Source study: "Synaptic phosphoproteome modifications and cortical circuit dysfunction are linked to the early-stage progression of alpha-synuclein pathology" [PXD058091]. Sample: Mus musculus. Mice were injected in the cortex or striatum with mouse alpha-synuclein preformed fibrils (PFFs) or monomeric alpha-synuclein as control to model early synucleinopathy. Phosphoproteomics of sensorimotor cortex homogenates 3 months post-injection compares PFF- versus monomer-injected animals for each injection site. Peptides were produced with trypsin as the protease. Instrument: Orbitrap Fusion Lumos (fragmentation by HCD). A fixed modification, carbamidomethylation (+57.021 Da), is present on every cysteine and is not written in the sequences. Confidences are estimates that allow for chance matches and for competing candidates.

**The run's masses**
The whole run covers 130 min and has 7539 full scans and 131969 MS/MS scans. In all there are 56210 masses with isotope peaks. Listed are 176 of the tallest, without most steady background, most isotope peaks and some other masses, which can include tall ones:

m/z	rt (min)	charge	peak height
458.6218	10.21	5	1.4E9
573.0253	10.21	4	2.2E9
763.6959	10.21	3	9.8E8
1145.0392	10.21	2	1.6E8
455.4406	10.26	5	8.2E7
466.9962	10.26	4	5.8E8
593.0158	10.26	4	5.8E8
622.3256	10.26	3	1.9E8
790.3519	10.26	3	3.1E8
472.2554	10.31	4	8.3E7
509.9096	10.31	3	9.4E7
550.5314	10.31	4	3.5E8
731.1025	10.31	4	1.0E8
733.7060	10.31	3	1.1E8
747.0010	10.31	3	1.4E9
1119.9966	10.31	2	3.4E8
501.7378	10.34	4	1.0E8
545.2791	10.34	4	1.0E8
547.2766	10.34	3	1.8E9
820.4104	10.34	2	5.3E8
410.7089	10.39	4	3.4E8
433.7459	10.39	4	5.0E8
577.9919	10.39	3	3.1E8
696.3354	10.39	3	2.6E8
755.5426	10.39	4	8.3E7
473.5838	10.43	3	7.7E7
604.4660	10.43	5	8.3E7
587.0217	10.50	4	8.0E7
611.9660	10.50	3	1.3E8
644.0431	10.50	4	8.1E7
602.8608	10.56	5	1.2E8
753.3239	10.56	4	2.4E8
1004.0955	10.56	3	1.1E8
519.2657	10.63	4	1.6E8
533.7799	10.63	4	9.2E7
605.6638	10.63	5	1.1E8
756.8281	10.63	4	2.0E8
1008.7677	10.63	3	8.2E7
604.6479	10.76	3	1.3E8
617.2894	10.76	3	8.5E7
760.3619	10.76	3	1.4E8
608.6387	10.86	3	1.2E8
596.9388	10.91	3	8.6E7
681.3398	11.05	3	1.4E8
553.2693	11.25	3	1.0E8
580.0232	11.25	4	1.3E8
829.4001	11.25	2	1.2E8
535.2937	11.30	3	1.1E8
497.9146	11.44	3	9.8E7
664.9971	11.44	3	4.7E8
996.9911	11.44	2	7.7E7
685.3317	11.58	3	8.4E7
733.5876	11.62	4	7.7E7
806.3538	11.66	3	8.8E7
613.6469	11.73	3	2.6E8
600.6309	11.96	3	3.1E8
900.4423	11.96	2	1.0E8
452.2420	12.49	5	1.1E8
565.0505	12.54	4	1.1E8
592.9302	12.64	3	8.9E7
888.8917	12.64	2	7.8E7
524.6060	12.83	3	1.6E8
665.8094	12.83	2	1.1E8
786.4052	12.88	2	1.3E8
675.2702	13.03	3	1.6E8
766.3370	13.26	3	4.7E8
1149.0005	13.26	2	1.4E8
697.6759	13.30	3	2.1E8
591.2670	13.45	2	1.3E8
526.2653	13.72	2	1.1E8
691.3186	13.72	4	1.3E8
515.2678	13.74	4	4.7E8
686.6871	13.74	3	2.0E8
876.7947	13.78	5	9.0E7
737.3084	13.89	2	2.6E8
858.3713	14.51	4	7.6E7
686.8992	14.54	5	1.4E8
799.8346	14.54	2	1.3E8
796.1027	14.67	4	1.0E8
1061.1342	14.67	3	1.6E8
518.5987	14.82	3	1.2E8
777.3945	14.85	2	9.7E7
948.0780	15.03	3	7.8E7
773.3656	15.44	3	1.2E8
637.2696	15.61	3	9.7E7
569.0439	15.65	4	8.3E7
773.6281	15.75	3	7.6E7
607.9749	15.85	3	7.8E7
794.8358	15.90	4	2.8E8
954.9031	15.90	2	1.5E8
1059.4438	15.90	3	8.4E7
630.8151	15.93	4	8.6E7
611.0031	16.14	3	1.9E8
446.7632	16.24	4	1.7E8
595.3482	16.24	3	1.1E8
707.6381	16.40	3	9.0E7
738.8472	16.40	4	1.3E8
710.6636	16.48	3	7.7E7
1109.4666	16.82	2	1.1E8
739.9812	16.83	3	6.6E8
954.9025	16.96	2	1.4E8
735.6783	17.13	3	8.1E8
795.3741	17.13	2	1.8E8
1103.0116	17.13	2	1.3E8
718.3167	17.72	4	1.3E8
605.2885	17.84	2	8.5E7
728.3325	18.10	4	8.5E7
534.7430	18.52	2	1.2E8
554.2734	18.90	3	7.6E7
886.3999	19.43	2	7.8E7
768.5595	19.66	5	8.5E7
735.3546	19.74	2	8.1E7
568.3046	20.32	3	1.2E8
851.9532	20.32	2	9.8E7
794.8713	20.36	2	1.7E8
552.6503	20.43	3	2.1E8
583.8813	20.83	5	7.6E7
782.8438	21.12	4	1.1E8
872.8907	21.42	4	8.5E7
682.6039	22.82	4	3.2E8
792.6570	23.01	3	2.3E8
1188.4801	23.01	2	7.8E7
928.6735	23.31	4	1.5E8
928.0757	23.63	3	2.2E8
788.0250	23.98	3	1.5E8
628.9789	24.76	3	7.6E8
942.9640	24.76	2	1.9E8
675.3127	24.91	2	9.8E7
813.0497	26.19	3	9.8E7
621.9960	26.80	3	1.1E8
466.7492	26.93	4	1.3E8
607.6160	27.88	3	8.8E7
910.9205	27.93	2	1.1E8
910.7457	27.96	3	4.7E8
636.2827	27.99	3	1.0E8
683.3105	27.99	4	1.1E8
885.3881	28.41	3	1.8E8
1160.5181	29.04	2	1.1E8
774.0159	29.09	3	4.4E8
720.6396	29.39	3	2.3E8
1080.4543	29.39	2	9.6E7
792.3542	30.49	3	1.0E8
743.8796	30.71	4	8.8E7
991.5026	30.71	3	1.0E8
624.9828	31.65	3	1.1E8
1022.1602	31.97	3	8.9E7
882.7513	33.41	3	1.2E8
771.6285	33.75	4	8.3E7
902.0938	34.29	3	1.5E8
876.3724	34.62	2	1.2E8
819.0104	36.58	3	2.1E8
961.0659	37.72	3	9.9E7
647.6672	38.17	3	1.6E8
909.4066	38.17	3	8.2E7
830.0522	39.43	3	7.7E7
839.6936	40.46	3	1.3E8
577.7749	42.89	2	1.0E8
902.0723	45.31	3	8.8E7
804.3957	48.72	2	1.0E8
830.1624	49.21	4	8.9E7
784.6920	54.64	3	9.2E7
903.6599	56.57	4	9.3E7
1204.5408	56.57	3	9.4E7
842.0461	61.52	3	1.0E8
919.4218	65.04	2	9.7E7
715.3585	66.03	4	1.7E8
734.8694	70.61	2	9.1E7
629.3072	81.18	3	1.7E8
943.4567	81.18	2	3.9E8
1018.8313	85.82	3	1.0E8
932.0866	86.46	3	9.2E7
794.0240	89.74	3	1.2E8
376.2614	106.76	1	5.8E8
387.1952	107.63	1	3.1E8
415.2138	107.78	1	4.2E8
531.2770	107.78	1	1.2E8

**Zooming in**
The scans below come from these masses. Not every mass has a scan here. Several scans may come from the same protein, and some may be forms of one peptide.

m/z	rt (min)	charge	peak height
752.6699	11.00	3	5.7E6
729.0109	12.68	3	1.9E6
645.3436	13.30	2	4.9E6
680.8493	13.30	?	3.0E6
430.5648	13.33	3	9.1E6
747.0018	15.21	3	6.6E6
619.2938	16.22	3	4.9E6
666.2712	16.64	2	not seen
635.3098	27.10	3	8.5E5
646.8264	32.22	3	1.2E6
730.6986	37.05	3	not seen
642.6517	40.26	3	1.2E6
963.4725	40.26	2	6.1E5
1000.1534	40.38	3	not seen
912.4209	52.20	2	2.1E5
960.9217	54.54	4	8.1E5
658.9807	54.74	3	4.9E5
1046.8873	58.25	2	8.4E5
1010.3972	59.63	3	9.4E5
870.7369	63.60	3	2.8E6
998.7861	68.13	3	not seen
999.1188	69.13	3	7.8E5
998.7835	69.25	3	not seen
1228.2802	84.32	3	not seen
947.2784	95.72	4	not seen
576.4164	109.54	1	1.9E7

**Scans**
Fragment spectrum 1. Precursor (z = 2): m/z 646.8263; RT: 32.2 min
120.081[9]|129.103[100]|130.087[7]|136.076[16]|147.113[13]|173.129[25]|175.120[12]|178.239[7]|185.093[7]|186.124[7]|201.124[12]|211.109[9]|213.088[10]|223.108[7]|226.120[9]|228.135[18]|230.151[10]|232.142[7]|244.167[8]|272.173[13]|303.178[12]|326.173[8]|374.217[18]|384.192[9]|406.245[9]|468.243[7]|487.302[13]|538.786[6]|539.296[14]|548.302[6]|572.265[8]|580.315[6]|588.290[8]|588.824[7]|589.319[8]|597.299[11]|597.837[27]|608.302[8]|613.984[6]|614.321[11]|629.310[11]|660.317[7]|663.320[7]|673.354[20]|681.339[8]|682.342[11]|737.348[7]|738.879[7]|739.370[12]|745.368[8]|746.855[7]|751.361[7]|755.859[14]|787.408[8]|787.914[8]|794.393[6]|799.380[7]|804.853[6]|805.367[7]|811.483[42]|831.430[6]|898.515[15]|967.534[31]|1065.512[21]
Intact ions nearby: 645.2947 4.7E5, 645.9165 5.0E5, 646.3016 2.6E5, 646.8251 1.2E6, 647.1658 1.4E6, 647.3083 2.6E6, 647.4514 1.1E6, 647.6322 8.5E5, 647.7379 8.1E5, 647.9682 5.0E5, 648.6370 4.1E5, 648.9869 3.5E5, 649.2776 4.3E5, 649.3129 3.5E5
What each peak is:
mz,ion
175.120,y1+
211.109,b2-NH3+
228.135,b2+
232.142,y2+
303.178,y3+
374.217,y4+
384.192,b4-H3PO4+
406.245,y8++
487.302,y5+
548.302,y11-H3PO4++
588.290,y11-H2O++
597.837,p-H3PO4++
811.483,y8+
898.515,y9+
967.534,y10-H3PO4+
1065.512,y10+
What it could be:
#1 VQS[Phospho]SPNLLAAGR: 90%
#2 VQSS[Phospho]PNLLAAGR: 5%
Source protein: Sorbin and SH3 domain-containing protein 2 (Sorbs2, Q3UTJ2)

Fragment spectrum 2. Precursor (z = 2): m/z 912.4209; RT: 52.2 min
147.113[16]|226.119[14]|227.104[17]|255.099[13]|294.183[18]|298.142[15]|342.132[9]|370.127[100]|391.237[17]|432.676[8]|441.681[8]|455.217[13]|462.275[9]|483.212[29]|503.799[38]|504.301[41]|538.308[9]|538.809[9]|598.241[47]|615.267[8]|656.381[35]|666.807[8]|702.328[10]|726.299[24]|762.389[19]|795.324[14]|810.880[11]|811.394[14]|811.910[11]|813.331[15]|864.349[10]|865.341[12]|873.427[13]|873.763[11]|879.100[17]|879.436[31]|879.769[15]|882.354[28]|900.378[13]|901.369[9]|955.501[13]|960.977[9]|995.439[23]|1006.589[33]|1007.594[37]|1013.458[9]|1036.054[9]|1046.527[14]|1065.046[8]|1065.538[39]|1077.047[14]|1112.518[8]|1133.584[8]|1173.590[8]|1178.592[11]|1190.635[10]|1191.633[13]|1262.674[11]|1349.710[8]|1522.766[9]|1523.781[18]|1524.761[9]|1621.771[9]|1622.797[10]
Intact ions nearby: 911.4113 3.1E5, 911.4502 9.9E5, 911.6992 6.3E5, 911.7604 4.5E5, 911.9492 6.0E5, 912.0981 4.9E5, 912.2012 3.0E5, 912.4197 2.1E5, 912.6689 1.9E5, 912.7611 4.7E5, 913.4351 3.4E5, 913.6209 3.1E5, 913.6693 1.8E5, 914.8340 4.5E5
What each peak is: -
What it could be: no reliable match

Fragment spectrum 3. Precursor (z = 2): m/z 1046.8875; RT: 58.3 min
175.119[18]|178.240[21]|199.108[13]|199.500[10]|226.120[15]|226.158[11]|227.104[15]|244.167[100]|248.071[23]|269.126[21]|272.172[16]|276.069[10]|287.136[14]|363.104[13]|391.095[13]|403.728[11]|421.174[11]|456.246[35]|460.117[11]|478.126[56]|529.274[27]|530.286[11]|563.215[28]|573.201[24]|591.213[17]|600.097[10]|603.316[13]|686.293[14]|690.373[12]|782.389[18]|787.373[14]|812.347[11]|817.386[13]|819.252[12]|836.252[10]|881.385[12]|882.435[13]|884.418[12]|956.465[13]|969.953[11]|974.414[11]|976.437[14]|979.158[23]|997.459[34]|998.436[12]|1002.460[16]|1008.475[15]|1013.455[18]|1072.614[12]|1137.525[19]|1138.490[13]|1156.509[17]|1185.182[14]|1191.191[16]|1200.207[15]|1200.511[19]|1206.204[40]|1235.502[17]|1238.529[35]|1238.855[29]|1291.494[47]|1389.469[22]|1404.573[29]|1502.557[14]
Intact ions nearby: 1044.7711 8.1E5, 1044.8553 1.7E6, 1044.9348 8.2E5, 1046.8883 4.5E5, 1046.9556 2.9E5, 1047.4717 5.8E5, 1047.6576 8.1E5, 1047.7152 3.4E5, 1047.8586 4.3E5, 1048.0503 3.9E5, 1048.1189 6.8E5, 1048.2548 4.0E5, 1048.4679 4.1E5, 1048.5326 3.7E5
What each peak is:
mz,ion
226.158,y2-H2O+
244.167,y2+
248.071,b2+
391.095,internal-CDD
456.246,y4+
460.117,b4-H2O+
478.126,b4+
563.215,a5+
573.201,b5-H2O+
591.213,b5+
603.316,y5+
787.373,y7-H3PO4+
1291.494,y11-H3PO4+
1389.469,y11+
1404.573,y12-H3PO4+
1502.557,y12+
What it could be:
#1 SCDDLLNDDCDS[Phospho]FPDPK: 99%
Source protein: Sorbin and SH3 domain-containing protein 2 (Sorbs2, Q3UTJ2)

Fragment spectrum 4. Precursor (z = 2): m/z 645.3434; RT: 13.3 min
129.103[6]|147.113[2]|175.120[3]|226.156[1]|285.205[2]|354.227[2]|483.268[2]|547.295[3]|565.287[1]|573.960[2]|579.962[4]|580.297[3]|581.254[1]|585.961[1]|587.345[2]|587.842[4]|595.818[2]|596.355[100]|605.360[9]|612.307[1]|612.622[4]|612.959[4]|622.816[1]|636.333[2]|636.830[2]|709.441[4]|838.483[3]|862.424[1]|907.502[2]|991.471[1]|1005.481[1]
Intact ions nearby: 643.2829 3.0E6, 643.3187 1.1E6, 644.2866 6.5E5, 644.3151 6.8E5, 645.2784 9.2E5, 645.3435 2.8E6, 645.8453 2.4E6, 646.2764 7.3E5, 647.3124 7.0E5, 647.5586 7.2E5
What each peak is:
mz,ion
175.120,y1+
285.205,b2+
354.227,b3-H3PO4+
483.268,b4-H3PO4+
596.355,p-H3PO4++
636.333,p-H2O++
636.830,p-NH3++
709.441,y7+
838.483,y8+
907.502,y9-H3PO4+
1005.481,y9+
What it could be:
#1 RKS[Phospho]EPAVGPLR: 90%
Source protein: Sorbin and SH3 domain-containing protein 2 (Sorbs2, Q3UTJ2)

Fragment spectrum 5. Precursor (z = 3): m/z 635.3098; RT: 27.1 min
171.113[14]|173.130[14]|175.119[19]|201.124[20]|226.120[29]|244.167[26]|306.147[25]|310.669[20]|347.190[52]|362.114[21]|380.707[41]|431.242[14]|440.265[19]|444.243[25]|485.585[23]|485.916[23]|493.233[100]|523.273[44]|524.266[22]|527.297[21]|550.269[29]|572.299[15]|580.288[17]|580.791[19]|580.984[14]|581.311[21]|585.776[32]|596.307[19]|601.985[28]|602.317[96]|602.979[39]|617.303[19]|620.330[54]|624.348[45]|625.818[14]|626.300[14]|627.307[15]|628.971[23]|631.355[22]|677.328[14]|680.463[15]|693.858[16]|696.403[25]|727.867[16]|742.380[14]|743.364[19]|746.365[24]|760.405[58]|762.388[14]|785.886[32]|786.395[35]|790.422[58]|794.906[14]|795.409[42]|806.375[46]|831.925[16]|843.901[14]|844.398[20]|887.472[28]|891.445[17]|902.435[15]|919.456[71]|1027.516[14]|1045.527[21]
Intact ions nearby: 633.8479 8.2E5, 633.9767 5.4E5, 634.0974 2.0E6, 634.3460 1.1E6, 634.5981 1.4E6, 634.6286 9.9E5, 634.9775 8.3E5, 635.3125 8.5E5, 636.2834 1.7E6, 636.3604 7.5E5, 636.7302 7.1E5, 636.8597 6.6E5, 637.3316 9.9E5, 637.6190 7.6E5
What each peak is:
mz,ion
175.119,y1+
347.190,y7-H3PO4++
362.114,internal-PPS[Phospho]
444.243,y9-H3PO4++
493.233,y9++
527.297,y5+
624.348,y6+
677.328,b5+
693.858,y13-H3PO4++
790.422,y8-H3PO4+
806.375,b6+
887.472,y9-H3PO4+
902.435,b7-NH3+
919.456,b7+
What it could be:
#1 KYQEQELPPS[Phospho]PPSAPR: 90%
Source protein: Ras-related protein R-Ras (Rras, P10833)

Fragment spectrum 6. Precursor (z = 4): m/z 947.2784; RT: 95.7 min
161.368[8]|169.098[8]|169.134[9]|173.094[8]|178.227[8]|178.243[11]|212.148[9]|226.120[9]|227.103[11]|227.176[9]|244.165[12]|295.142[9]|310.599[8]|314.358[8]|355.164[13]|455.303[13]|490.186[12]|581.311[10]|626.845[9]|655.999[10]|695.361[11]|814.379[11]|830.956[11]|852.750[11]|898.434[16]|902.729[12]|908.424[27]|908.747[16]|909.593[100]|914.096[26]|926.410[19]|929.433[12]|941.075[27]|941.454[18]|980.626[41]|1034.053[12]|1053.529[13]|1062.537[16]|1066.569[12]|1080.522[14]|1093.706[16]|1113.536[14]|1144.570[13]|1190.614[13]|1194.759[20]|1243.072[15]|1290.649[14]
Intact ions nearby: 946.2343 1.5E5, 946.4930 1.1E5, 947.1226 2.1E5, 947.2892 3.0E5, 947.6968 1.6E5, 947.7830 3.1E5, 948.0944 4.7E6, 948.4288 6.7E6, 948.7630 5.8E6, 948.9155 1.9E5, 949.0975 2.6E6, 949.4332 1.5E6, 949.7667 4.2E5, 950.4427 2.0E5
What each peak is:
mz,ion
226.120,internal-APG
355.164,internal-PEQ
455.303,y8++
655.999,b19+++
695.361,b13++
909.593,y8+
980.626,y9+
1053.529,b31+++
1062.537,b21++
1093.706,y10+
1144.570,b11-H2O+
1190.614,b24-H3PO4++
1194.759,y11+
1290.649,b12+
What it could be:
#1 TGS[Phospho]LGKKPEIAQVIASYAATGPEQLTLAPGQLILIR at M+1: 55%
#2 T[Phospho]GSLGKKPEIAQVIASYAATGPEQLTLAPGQLILIR at M+1: 30%
Source protein: Intersectin-1 (Itsn1, Q9Z0R4)

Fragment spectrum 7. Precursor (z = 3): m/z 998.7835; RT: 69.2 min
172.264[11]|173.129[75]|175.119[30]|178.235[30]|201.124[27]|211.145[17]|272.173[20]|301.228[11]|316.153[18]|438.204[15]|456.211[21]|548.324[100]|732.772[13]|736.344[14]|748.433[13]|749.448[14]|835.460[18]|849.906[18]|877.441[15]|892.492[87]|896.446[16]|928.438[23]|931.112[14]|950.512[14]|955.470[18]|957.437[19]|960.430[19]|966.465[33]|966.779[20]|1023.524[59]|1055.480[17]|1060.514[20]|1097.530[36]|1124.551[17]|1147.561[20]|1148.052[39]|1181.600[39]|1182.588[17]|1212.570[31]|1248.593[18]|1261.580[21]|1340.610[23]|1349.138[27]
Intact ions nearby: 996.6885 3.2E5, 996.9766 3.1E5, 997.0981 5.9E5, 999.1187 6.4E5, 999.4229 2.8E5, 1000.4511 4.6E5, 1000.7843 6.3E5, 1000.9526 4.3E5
What each peak is:
mz,ion
173.129,a2+
175.119,y1+
201.124,b2+
211.145,internal-IP
316.153,b3+
456.211,b5-H2O+
548.324,y4+
748.433,y6+
835.460,y7+
892.492,y8+
1023.524,y9+
1055.480,y19-H2O++
1147.561,y21-H3PO4++
1181.600,y11+
What it could be:
#1 SLDSAETYSQHAQS[Phospho]LDGTMGSSIPLYR: 55%
#2 SLDSAETYS[Phospho]QHAQSLDGTMGSSIPLYR: 20%
#3 SLDSAET[Phospho]YSQHAQSLDGTMGSSIPLYR: 10%
Source protein: Sorbin and SH3 domain-containing protein 2 (Sorbs2, Q3UTJ2)

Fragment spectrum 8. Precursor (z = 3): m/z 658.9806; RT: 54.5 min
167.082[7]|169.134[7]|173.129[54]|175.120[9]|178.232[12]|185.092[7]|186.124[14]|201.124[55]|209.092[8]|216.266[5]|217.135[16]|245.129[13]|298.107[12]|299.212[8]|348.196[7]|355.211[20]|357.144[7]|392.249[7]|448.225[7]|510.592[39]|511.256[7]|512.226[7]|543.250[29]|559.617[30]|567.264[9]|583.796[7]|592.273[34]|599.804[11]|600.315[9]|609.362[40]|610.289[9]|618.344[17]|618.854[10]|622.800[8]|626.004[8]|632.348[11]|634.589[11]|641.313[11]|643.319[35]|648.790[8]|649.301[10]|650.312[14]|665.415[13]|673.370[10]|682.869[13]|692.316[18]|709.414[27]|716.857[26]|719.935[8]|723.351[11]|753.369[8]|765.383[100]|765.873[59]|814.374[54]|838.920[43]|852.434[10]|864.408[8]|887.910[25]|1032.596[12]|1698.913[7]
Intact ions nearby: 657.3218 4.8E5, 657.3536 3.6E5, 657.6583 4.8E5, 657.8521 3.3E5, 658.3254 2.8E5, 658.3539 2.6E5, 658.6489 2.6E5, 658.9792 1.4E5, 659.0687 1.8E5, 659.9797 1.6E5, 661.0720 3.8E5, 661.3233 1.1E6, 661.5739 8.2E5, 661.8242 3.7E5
What each peak is:
mz,ion
167.082,internal-SP-H2O
173.129,a2+
175.120,y1+
185.092,internal-SP
201.124,b2+
217.135,internal-FP-CO
245.129,internal-FP
348.196,b3+
355.211,y6++
543.250,y13+++
567.264,y9++
592.273,y14+++
599.804,y10-H3PO4++
643.319,y11-H3PO4++
648.790,y10++
692.316,y11++
709.414,y6+
716.857,y12-H3PO4++
765.383,y13-H3PO4++
814.374,y13++
838.920,y14-H3PO4++
887.910,y14++
What it could be:
#1 TVFPFSYQES[Phospho]PPRSPR: 98%
Source protein: 5'-AMP-activated protein kinase subunit gamma-2 (Prkag2, Q91WG5)

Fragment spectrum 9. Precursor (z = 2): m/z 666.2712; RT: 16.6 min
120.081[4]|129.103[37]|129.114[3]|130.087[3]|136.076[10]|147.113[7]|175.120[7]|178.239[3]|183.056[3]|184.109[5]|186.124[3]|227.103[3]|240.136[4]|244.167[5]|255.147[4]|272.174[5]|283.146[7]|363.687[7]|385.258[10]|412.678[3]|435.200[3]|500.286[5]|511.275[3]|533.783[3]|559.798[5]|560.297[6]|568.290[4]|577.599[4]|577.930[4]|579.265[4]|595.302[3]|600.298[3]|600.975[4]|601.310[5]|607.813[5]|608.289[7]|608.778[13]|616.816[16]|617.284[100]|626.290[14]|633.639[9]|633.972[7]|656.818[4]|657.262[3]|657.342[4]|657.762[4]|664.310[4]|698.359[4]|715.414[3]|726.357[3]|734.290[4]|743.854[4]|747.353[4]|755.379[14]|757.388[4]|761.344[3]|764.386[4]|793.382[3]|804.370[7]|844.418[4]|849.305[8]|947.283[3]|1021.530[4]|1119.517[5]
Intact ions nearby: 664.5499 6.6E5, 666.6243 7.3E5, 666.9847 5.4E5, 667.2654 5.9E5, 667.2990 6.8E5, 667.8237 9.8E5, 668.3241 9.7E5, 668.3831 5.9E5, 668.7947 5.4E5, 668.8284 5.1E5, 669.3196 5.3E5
What each peak is:
mz,ion
129.114,a1+
136.076,Imm-Y
175.120,y1+
255.147,y2-NH3+
272.174,y2+
385.258,y3+
435.200,b3+
500.286,y4+
617.284,p-H3PO4++
657.262,p-H2O++
657.762,p-NH3++
849.305,b7-H3PO4+
947.283,b7+
What it could be:
#1 RYDS[Phospho]DDDLPR: 99%
Source protein: G protein-coupled receptor 137C (Gpr137c, E9Q343)

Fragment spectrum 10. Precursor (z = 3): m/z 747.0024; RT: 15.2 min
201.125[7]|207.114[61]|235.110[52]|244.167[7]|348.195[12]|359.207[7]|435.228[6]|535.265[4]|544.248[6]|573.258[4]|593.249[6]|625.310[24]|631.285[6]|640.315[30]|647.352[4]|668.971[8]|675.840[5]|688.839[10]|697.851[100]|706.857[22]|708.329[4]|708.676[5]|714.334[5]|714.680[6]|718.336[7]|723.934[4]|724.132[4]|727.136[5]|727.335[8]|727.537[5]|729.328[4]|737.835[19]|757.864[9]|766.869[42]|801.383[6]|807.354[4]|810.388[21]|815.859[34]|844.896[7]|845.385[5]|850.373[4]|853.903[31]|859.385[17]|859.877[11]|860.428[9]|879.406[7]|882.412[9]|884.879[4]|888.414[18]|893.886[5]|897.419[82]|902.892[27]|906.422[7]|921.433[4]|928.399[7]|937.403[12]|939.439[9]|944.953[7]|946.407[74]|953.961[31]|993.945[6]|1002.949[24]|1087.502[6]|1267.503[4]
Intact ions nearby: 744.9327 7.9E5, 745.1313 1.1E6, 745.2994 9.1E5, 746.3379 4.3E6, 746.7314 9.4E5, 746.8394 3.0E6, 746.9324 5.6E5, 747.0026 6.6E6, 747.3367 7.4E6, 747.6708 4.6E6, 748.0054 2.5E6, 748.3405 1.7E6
What each peak is:
mz,ion
201.125,internal-IS
207.114,a2+
235.110,b2+
348.195,b3+
359.207,y3+
435.228,b4+
625.310,y5+
640.315,y11++
668.971,y18+++
718.336,y13-H3PO4++
766.869,y14-H3PO4++
810.388,y15-H3PO4++
815.859,y14++
853.903,y16-H3PO4++
893.886,y16-H2O++
897.419,y17-H3PO4++
902.892,y16++
921.433,y8-H2O+
937.403,y17-H2O++
939.439,y8+
946.407,y17++
953.961,y18-H3PO4++
993.945,y18-H2O++
1002.949,y18++
What it could be:
#1 SFISSSPSS[Phospho]PSRAQDHESPR: 75%
#2 SFISSSPS[Phospho]SPSRAQDHESPR: 25%
Source protein: a variant or close relative of Sorbin and SH3 domain-containing protein 2 (Sorbs2, Q3UTJ2)

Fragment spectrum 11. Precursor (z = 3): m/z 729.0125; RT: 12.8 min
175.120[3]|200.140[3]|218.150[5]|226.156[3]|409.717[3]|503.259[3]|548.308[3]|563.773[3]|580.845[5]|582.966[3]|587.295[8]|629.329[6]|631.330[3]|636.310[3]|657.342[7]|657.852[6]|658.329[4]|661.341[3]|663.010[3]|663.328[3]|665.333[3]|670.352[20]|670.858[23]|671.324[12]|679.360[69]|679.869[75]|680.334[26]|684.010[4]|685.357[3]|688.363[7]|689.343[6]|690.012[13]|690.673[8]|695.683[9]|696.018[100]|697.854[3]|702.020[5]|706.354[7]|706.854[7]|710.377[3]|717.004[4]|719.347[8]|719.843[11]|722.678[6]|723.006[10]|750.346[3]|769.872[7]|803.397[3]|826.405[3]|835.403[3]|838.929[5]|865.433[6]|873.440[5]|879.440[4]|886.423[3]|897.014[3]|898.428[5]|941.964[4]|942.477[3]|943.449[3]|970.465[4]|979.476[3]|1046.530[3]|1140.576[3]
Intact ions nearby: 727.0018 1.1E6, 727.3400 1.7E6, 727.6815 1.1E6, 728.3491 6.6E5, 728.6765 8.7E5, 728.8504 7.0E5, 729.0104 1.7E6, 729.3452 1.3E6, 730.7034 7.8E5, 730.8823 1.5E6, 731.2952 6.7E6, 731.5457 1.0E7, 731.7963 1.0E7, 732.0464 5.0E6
What each peak is:
mz,ion
548.308,y6+
663.328,y7+
680.334,y13-H2O++
689.343,y13++
696.018,p-H3PO4+++
722.678,p-H2O+++
723.006,p-NH3+++
769.872,b14-H3PO4++
803.397,y15++
826.405,b15-H3PO4++
873.440,y17-H2O++
941.964,b18-H3PO4++
970.465,b19-H3PO4++
979.476,y10+
What it could be:
#1 RS[Phospho]PASIDRQNTQSDISGSGK at M+1: 60%
#2 RSPAS[Phospho]IDRQNTQSDISGSGK at M+1: 25%
Source protein: Signal-induced proliferation-associated 1-like protein 1 (Sipa1l1, Q8C0T5)

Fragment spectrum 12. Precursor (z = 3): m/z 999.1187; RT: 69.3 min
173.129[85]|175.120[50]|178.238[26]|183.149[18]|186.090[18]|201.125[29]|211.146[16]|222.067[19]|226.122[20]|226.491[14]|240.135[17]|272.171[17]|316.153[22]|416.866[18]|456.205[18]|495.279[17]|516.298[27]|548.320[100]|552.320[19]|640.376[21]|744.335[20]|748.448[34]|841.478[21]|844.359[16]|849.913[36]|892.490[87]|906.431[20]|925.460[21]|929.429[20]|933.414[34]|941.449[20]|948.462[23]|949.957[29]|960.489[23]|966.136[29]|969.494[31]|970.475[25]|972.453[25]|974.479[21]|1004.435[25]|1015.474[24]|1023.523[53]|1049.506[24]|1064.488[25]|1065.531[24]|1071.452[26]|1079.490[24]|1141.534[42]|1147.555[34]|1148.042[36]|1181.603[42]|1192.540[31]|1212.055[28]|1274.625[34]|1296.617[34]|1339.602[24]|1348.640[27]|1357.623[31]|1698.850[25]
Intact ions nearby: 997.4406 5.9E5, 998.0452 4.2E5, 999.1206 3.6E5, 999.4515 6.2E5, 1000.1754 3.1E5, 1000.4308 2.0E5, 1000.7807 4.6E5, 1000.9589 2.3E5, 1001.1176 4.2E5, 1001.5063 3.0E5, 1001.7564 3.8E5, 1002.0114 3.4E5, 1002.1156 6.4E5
What each peak is:
mz,ion
173.129,a2+
175.120,y1+
183.149,internal-IP-CO
201.125,b2+
211.146,internal-IP
316.153,b3+
456.205,b5-H2O+
548.320,y4+
744.335,b14-H3PO4++
748.448,y6+
892.490,y8+
966.136,p-H3PO4+++
1023.523,y9+
1064.488,y19++
1147.555,y21-H3PO4++
1181.603,y11+
1212.055,y22-H3PO4++
1296.617,y12+
1348.640,y25-H3PO4++
What it could be:
#1 SLDSAETYSQHAQS[Phospho]LDGTMGSSIPLYR at M+1: 55%
#2 SLDSAETYS[Phospho]QHAQSLDGTMGSSIPLYR at M+1: 40%
Source protein: Sorbin and SH3 domain-containing protein 2 (Sorbs2, Q3UTJ2)

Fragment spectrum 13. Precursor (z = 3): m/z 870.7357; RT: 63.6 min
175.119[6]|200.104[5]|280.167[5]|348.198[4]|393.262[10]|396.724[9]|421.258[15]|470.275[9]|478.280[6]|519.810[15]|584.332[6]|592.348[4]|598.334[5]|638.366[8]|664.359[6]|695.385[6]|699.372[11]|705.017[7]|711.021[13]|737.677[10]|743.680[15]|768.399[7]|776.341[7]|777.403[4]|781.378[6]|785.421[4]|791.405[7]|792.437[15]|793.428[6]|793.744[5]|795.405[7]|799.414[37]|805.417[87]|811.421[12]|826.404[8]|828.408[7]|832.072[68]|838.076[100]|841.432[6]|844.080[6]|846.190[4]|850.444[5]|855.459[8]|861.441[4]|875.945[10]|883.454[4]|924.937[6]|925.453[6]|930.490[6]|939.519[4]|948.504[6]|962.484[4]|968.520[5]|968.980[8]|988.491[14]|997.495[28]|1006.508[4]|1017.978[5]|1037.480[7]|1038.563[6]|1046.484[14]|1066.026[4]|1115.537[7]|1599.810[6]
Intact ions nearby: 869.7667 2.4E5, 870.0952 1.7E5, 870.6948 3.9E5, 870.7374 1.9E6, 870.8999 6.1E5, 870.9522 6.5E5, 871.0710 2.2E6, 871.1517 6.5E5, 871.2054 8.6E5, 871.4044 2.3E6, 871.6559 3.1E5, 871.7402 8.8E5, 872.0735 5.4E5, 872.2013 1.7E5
What each peak is:
mz,ion
175.119,y1+
393.262,a4+
421.258,b4+
470.275,y8++
478.280,b5+
519.810,y9++
584.332,y10++
664.359,b6+
699.372,y12++
776.341,y19+++
777.403,y14-H3PO4++
838.076,p-H3PO4+++
841.432,y15-H3PO4++
861.441,b8-H3PO4+
924.937,y16-H3PO4++
1017.978,y17-H3PO4++
1046.484,y18-H3PO4++
What it could be:
#1 GLLHGWS[Phospho]QS[Phospho]STEEVPRDVVPTR: 45%
#2 GLLHGWS[Phospho]QSS[Phospho]TEEVPRDVVPTR: 40%
Source protein: Sorbin and SH3 domain-containing protein 2 (Sorbs2, Q3UTJ2)

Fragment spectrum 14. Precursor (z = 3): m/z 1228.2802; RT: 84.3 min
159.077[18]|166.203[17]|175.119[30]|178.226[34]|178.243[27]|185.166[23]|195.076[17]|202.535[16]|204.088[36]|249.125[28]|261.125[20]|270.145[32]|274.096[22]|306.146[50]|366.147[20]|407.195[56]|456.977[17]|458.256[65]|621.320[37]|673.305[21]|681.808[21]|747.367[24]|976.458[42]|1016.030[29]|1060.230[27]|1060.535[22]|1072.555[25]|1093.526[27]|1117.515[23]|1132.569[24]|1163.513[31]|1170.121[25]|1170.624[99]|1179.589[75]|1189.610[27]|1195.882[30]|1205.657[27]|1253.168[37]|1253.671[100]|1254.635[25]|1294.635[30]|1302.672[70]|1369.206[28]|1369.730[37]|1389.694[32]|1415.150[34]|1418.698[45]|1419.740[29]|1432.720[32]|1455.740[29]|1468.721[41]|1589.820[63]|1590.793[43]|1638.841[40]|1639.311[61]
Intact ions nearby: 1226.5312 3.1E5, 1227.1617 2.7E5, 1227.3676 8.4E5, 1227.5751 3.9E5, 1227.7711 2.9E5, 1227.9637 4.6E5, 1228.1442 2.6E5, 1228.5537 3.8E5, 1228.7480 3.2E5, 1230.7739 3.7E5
What each peak is:
mz,ion
159.077,b2+
175.119,y1+
270.145,internal-TPA
306.146,b3+
407.195,b4+
458.256,y3+
621.320,y4+
747.367,b8+
1016.030,y18++
1072.555,y19++
1117.515,b23-NH3++
1170.624,y21++
1253.671,y23-H2O++
1369.206,y26-H2O++
1419.740,y27-H3PO4++
1432.720,y12+
1468.721,y27++
1589.820,y31-H3PO4++
What it could be:
#1 SAFTPATAT[Phospho]GSSPSPVLGQGEKVEGLQAQ[Deamidated]ALYPWR: 40%
#2 SAFTPATAT[Phospho]GSSPSPVLGQGEKVEGLQ[Deamidated]AQALYPWR: 30%
#3 SAFTPATATGSSPS[Phospho]PVLGQGEKVEGLQAQALYPWR at M+1: 5%
Source protein: Intersectin-1 (Itsn1, Q9Z0R4), if the peptide is right

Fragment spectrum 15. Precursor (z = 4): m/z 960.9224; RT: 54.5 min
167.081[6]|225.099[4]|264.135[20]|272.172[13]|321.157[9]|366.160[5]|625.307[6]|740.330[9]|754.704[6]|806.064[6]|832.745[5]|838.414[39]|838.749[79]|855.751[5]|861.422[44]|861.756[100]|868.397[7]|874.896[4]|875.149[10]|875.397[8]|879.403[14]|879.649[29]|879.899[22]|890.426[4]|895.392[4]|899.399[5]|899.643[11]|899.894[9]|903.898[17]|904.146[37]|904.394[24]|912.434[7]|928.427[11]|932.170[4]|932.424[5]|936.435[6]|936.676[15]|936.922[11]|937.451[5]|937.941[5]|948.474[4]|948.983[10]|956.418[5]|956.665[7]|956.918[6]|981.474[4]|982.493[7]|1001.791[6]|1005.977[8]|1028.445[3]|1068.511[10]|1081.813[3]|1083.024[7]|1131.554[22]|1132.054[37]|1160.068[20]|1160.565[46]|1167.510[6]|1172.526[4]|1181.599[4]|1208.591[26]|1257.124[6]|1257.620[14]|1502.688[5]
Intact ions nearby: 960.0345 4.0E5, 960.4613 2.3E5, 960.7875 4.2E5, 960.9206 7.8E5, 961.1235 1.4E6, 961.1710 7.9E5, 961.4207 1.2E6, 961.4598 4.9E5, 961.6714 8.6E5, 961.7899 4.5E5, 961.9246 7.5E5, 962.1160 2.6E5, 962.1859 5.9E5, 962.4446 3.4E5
What each peak is:
mz,ion
272.172,y2+
366.160,b3+
625.307,y5+
740.330,y6+
868.397,y7+
928.427,y17-H2O++
936.435,p-H3PO4++++
937.451,y17++
956.418,p-H2O++++
956.665,p-NH3++++
956.918,p-NH3++++ 13C
981.474,y8+
1001.791,y27+++
1005.977,y18++
1068.511,y9+
1181.599,y10+
What it could be:
#1 MPHSAS[Phospho]FPDVDTTSNYHAQDYGSALSLQDHESPR: 40%
#2 MPHS[Phospho]ASFPDVDTTSNYHAQDYGSALSLQDHESPR: 30%
#3 MPHSASFPDVDTTSNY[Phospho]HAQDYGSALSLQDHESPR: 5%
Source protein: Sorbin and SH3 domain-containing protein 2 (Sorbs2, Q3UTJ2), if the peptide is right

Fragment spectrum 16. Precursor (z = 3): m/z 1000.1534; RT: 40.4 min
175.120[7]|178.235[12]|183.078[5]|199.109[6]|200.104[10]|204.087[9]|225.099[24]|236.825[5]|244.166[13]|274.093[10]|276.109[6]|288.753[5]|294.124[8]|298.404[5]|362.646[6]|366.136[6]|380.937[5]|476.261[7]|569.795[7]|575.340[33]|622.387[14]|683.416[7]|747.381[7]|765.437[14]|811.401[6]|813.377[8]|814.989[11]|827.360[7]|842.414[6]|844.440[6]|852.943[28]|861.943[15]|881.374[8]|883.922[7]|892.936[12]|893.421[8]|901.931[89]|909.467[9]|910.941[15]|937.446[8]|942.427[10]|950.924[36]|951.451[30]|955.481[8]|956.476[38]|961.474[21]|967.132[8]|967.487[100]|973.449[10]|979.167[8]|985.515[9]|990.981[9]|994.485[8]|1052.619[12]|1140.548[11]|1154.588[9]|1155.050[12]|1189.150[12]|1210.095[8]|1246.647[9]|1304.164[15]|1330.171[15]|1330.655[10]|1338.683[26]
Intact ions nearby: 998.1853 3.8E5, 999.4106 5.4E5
What each peak is:
mz,ion
175.120,y1+
225.099,b2+
294.124,b3-H3PO4+
575.340,y10++
622.387,y5+
765.437,y14++
967.487,p-H3PO4+++
973.449,b19-H3PO4++
994.485,p-NH3+++
1052.619,y9+
1189.150,y22++
1246.647,y23++
1304.164,y24++
1338.683,y25-H3PO4++
What it could be:
#1 SHS[Phospho]DN[Deamidated]GTDAFKEVPSPVPPPHVPPRPR: 90%
Source protein: Sorbin and SH3 domain-containing protein 2 (Sorbs2, Q3UTJ2)

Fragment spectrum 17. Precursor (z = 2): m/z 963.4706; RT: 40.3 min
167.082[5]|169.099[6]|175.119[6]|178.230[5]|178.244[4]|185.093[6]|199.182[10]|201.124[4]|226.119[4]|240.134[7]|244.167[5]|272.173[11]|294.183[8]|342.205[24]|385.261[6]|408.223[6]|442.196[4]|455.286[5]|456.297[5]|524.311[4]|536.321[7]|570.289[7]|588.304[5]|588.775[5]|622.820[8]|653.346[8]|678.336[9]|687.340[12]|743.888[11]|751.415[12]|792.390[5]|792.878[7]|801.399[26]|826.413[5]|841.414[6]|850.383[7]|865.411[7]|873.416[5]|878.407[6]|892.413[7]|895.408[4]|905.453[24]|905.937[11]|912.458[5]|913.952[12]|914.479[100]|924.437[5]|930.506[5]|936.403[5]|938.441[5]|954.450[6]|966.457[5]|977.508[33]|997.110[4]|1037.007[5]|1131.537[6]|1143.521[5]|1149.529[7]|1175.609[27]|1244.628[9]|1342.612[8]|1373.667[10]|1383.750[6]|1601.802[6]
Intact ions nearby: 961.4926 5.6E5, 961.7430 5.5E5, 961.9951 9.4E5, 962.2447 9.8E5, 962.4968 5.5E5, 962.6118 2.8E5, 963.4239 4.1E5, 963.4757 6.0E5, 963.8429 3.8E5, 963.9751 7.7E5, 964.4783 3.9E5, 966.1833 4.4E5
What each peak is:
mz,ion
199.182,a2+
294.183,y2+
342.205,b3+
408.223,y3+
442.196,internal-PESQ
455.286,b4+
536.321,y4+
570.289,internal-PESQK
588.304,y10++
622.820,y11-H3PO4++
653.346,b6-H3PO4+
687.340,y12-H3PO4++
743.888,y13-H3PO4++
751.415,y6+
792.878,y13++
801.399,y14-H3PO4++
841.414,b15-H3PO4++
850.383,y14++
914.479,p-H3PO4++
954.450,p-H2O++
977.508,y8+
1175.609,y10+
1244.628,y11-H3PO4+
1342.612,y11+
1373.667,y12-H3PO4+
1601.802,y14-H3PO4+
What it could be:
#1 LIDLES[Phospho]PTPESQKNFK: 99%
Source protein: Signal-induced proliferation-associated 1-like protein 1 (Sipa1l1, Q8C0T5)

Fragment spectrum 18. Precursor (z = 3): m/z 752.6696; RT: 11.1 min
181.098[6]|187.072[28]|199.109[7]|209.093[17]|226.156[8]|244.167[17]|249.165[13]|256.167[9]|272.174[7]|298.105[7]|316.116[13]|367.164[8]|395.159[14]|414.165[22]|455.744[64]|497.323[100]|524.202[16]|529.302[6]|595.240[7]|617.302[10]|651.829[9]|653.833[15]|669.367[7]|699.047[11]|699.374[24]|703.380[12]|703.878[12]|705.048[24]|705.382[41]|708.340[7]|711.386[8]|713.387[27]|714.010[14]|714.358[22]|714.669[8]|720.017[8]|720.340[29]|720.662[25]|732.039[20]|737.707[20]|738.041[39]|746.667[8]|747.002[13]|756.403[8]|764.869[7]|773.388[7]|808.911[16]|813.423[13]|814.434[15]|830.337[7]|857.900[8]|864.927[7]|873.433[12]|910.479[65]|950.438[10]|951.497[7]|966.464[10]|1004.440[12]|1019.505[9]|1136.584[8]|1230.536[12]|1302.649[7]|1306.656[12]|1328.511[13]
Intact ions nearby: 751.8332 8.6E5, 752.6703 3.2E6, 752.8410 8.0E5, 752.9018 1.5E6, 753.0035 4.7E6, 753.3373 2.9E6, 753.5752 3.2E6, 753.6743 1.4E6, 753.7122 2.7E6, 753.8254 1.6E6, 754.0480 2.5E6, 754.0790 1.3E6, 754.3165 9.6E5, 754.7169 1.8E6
What each peak is:
mz,ion
187.072,internal-GE
199.109,a2+
209.093,b2-H2O+
226.156,internal-KP
249.165,y4++
272.174,y2+
298.105,internal-GEE-H2O
316.116,internal-GEE
395.159,b4-H2O+
414.165,internal-PGSGD
455.744,y9++
497.323,y4+
524.202,b5-H2O+
595.240,b6-H2O+
651.829,y13-H3PO4++
669.367,y6+
720.017,p-H3PO4+++
746.667,p-H2O+++
747.002,p-NH3+++
756.403,y7+
764.869,y14++
773.388,y15-H3PO4++
808.911,y16-H3PO4++
813.423,y8+
857.900,y16++
873.433,y17-H3PO4++
910.479,y9+
966.464,y19-H3PO4++
1136.584,y11+
1302.649,y13-H3PO4+
1328.511,b12-H2O+
What it could be:
#1 EPGEEADKPS[Phospho]PEPGSGDPKPR: 99%
Source protein: Opioid growth factor receptor-like protein 1 (Ogfrl1, Q8VE52)

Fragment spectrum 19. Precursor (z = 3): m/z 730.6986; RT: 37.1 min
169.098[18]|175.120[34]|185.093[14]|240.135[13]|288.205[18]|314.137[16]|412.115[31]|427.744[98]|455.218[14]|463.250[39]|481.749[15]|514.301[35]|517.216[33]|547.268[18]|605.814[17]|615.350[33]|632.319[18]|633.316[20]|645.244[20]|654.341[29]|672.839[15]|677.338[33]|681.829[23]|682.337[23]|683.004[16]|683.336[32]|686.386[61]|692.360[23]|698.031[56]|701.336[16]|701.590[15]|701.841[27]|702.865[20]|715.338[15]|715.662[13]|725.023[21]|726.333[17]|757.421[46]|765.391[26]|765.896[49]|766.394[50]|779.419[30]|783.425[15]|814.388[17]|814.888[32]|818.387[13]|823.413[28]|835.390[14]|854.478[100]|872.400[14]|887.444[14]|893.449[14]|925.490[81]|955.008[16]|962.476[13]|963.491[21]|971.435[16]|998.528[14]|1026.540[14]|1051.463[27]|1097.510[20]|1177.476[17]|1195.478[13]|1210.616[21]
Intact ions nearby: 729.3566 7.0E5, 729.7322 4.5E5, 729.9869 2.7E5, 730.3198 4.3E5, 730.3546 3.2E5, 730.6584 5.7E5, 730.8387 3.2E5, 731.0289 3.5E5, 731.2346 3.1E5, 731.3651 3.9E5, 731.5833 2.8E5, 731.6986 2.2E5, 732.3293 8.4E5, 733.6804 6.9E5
What each peak is:
mz,ion
175.120,y1+
288.205,y2+
463.250,y9++
681.829,b12++
682.337,b12++ 13C
725.023,p-NH3+++
835.390,b7+
925.490,y9+
1026.540,y10+
1051.463,b9+
What it could be:
#1 RGS[Phospho]QLNVSELTPSSHASALR: 85%
Source protein: Small conductance calcium-activated potassium channel protein 2 (Kcnn2, P58390)

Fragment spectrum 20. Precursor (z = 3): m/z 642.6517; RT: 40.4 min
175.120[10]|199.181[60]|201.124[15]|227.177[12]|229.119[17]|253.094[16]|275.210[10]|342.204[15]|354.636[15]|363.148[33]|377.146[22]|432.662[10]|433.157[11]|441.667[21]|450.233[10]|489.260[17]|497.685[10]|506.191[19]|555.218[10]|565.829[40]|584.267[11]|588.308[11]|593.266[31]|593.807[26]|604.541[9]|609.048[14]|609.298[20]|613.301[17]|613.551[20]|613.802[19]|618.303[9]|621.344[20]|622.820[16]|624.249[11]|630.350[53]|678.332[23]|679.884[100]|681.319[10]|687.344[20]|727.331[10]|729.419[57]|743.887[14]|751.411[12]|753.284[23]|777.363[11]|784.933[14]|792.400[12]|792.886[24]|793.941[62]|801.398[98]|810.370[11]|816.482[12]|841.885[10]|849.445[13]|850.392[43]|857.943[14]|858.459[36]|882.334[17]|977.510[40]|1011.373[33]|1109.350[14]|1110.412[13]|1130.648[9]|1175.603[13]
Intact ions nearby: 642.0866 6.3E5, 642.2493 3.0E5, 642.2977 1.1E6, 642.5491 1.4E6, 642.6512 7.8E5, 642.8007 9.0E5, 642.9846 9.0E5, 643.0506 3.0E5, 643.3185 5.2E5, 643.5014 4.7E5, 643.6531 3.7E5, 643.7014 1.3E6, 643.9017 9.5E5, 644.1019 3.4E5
Same neutral mass as scan 17, in a different charge state and at about the same time. Recurring here: that scan's b3+, y6+, y8+, y10+, y10++, y13++ and y14++.
What each peak is:
mz,ion
199.181,a2+
227.177,b2+
342.204,b3+
489.260,y8++
588.308,y10++
622.820,y11-H3PO4++
687.344,y12-H3PO4++
727.331,y12-H2O++
743.887,y13-H3PO4++
751.411,y6+
792.886,y13++
801.398,y14-H3PO4++
841.885,y14-NH3++
850.392,y14++
857.943,y15-H3PO4++
977.510,y8+
1175.603,y10+
What it could be:
#1 LIDLES[Phospho]PTPESQKNFK: 99%
Source protein: Signal-induced proliferation-associated 1-like protein 1 (Sipa1l1, Q8C0T5)

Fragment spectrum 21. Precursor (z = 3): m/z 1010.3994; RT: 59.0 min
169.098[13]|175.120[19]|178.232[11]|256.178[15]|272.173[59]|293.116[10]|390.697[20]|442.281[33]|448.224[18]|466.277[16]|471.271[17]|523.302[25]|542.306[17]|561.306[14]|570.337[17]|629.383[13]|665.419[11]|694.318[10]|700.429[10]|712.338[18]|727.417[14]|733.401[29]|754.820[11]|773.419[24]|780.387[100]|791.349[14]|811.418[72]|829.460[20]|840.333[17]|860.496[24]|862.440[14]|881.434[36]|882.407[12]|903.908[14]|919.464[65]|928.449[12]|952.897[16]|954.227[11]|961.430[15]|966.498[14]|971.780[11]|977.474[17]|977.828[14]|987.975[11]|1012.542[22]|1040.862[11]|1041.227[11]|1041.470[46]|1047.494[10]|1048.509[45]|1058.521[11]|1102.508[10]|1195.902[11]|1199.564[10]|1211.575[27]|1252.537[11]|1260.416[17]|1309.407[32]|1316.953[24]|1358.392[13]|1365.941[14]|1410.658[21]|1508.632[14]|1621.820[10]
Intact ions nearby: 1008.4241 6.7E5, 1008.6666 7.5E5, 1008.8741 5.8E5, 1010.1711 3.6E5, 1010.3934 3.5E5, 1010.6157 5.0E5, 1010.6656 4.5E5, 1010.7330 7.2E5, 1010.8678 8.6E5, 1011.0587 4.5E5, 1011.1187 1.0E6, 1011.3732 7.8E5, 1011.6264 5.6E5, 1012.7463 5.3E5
What each peak is:
mz,ion
175.120,y1+
256.178,b2+
272.173,y2+
390.697,y7++
466.277,y4+
523.302,y5+
629.383,b5+
780.387,y7+
829.460,b7+
881.434,y8+
1041.470,y9+
What it could be:
#1 VRPYIAEGES[Phospho]DT[Phospho]DS[Phospho]DLCTPCGPPPR: 80%
Source protein: Isoform 12 of Potassium voltage-gated channel subfamily KQT member 2 (Kcnq2, Q9Z351-12) (or a close relative), if the peptide is right

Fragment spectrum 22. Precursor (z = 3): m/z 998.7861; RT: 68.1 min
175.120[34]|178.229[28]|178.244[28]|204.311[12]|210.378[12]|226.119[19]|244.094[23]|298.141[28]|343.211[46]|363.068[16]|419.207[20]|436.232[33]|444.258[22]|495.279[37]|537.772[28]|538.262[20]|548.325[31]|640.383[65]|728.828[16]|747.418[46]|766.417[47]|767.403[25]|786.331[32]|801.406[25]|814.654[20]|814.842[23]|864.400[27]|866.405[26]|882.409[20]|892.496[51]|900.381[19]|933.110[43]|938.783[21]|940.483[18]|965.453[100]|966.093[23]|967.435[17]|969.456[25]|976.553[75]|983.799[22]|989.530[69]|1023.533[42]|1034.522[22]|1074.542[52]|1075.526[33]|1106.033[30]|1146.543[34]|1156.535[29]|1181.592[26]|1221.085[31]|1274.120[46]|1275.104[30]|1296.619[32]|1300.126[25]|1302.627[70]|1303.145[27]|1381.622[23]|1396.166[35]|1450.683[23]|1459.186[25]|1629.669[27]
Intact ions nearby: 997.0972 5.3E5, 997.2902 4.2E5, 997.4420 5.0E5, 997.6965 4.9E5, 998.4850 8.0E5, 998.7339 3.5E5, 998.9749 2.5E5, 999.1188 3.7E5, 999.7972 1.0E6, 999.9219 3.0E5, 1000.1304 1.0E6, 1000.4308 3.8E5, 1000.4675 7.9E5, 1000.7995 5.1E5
What each peak is:
mz,ion
175.120,y1+
298.141,b3-H3PO4+
548.325,y4+
892.496,y8+
1023.533,y9+
1106.033,y20++
1156.535,y21++
1181.592,y11+
1221.085,y22++
1296.619,y12+
1300.126,y24++
What it could be:
#1 S[Phospho]LDSAETYSQHAQSLDGTMGSSIPLYR: 80%
#2 SLDS[Phospho]AETYSQHAQSLDGTMGSSIPLYR: 10%
Source protein: Sorbin and SH3 domain-containing protein 2 (Sorbs2, Q3UTJ2)

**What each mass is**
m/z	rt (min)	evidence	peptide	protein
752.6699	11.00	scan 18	EPGEEADKPS[Phospho]PEPGSGDPKPR	Ogfrl1
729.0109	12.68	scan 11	RS[Phospho]PASIDRQNTQSDISGSGK at M+1 (site uncertain)	Sipa1l1
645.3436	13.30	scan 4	RKS[Phospho]EPAVGPLR	Sorbs2
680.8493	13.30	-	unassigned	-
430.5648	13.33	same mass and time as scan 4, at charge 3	RKS[Phospho]EPAVGPLR	Sorbs2
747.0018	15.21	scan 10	SFISSSPSS[Phospho]PSRAQDHESPR (site uncertain)	a variant or close relative of Sorbs2
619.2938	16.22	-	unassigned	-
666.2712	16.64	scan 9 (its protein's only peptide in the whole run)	RYDS[Phospho]DDDLPR	Gpr137c (rests on one peptide)
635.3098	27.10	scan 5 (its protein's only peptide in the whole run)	KYQEQELPPS[Phospho]PPSAPR	Rras (rests on one peptide)
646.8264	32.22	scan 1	VQS[Phospho]SPNLLAAGR (site uncertain)	Sorbs2
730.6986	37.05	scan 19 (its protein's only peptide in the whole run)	RGS[Phospho]QLNVSELTPSSHASALR	Kcnn2 (rests on one peptide)
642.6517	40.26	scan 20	LIDLES[Phospho]PTPESQKNFK	Sipa1l1
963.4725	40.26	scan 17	LIDLES[Phospho]PTPESQKNFK	Sipa1l1
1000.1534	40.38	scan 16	SHS[Phospho]DN[Deamidated]GTDAFKEVPSPVPPPHVPPRPR	Sorbs2
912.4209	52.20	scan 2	unassigned	-
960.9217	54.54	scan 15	MPHSAS[Phospho]FPDVDTTSNYHAQDYGSALSLQDHESPR (only a guess)	Sorbs2, if the peptide is right
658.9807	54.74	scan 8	TVFPFSYQES[Phospho]PPRSPR	Prkag2
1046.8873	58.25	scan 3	SCDDLLNDDCDS[Phospho]FPDPK	Sorbs2
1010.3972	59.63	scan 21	VRPYIAEGES[Phospho]DT[Phospho]DS[Phospho]DLCTPCGPPPR (uncertain)	Kcnq2 (or a close relative), if the peptide is right
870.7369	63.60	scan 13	GLLHGWS[Phospho]QS[Phospho]STEEVPRDVVPTR (site uncertain)	Sorbs2
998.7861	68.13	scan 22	S[Phospho]LDSAETYSQHAQSLDGTMGSSIPLYR (site uncertain)	Sorbs2
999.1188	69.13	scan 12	SLDSAETYSQHAQS[Phospho]LDGTMGSSIPLYR at M+1 (site uncertain)	Sorbs2
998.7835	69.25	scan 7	SLDSAETYSQHAQS[Phospho]LDGTMGSSIPLYR (site uncertain)	Sorbs2
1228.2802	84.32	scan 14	SAFTPATAT[Phospho]GSSPSPVLGQGEKVEGLQAQ[Deamidated]ALYPWR (only a guess)	Itsn1, if the peptide is right
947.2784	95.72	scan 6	TGS[Phospho]LGKKPEIAQVIASYAATGPEQLTLAPGQLILIR at M+1 (site uncertain)	Itsn1
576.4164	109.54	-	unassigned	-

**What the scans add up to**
- Scans 1, 3, 4, 7, 10, 12, 13, 16 and 22: 7 peptides of Sorbin and SH3 domain-containing protein 2 (Sorbs2, Q3UTJ2) or of its close relatives. Scan 15 may belong here too.
- Scans 11, 17 and 20: 2 peptides of Signal-induced proliferation-associated 1-like protein 1 (Sipa1l1, Q8C0T5). These scans cover residues 1180-1199 and 1523-1538 of its 1782 residues.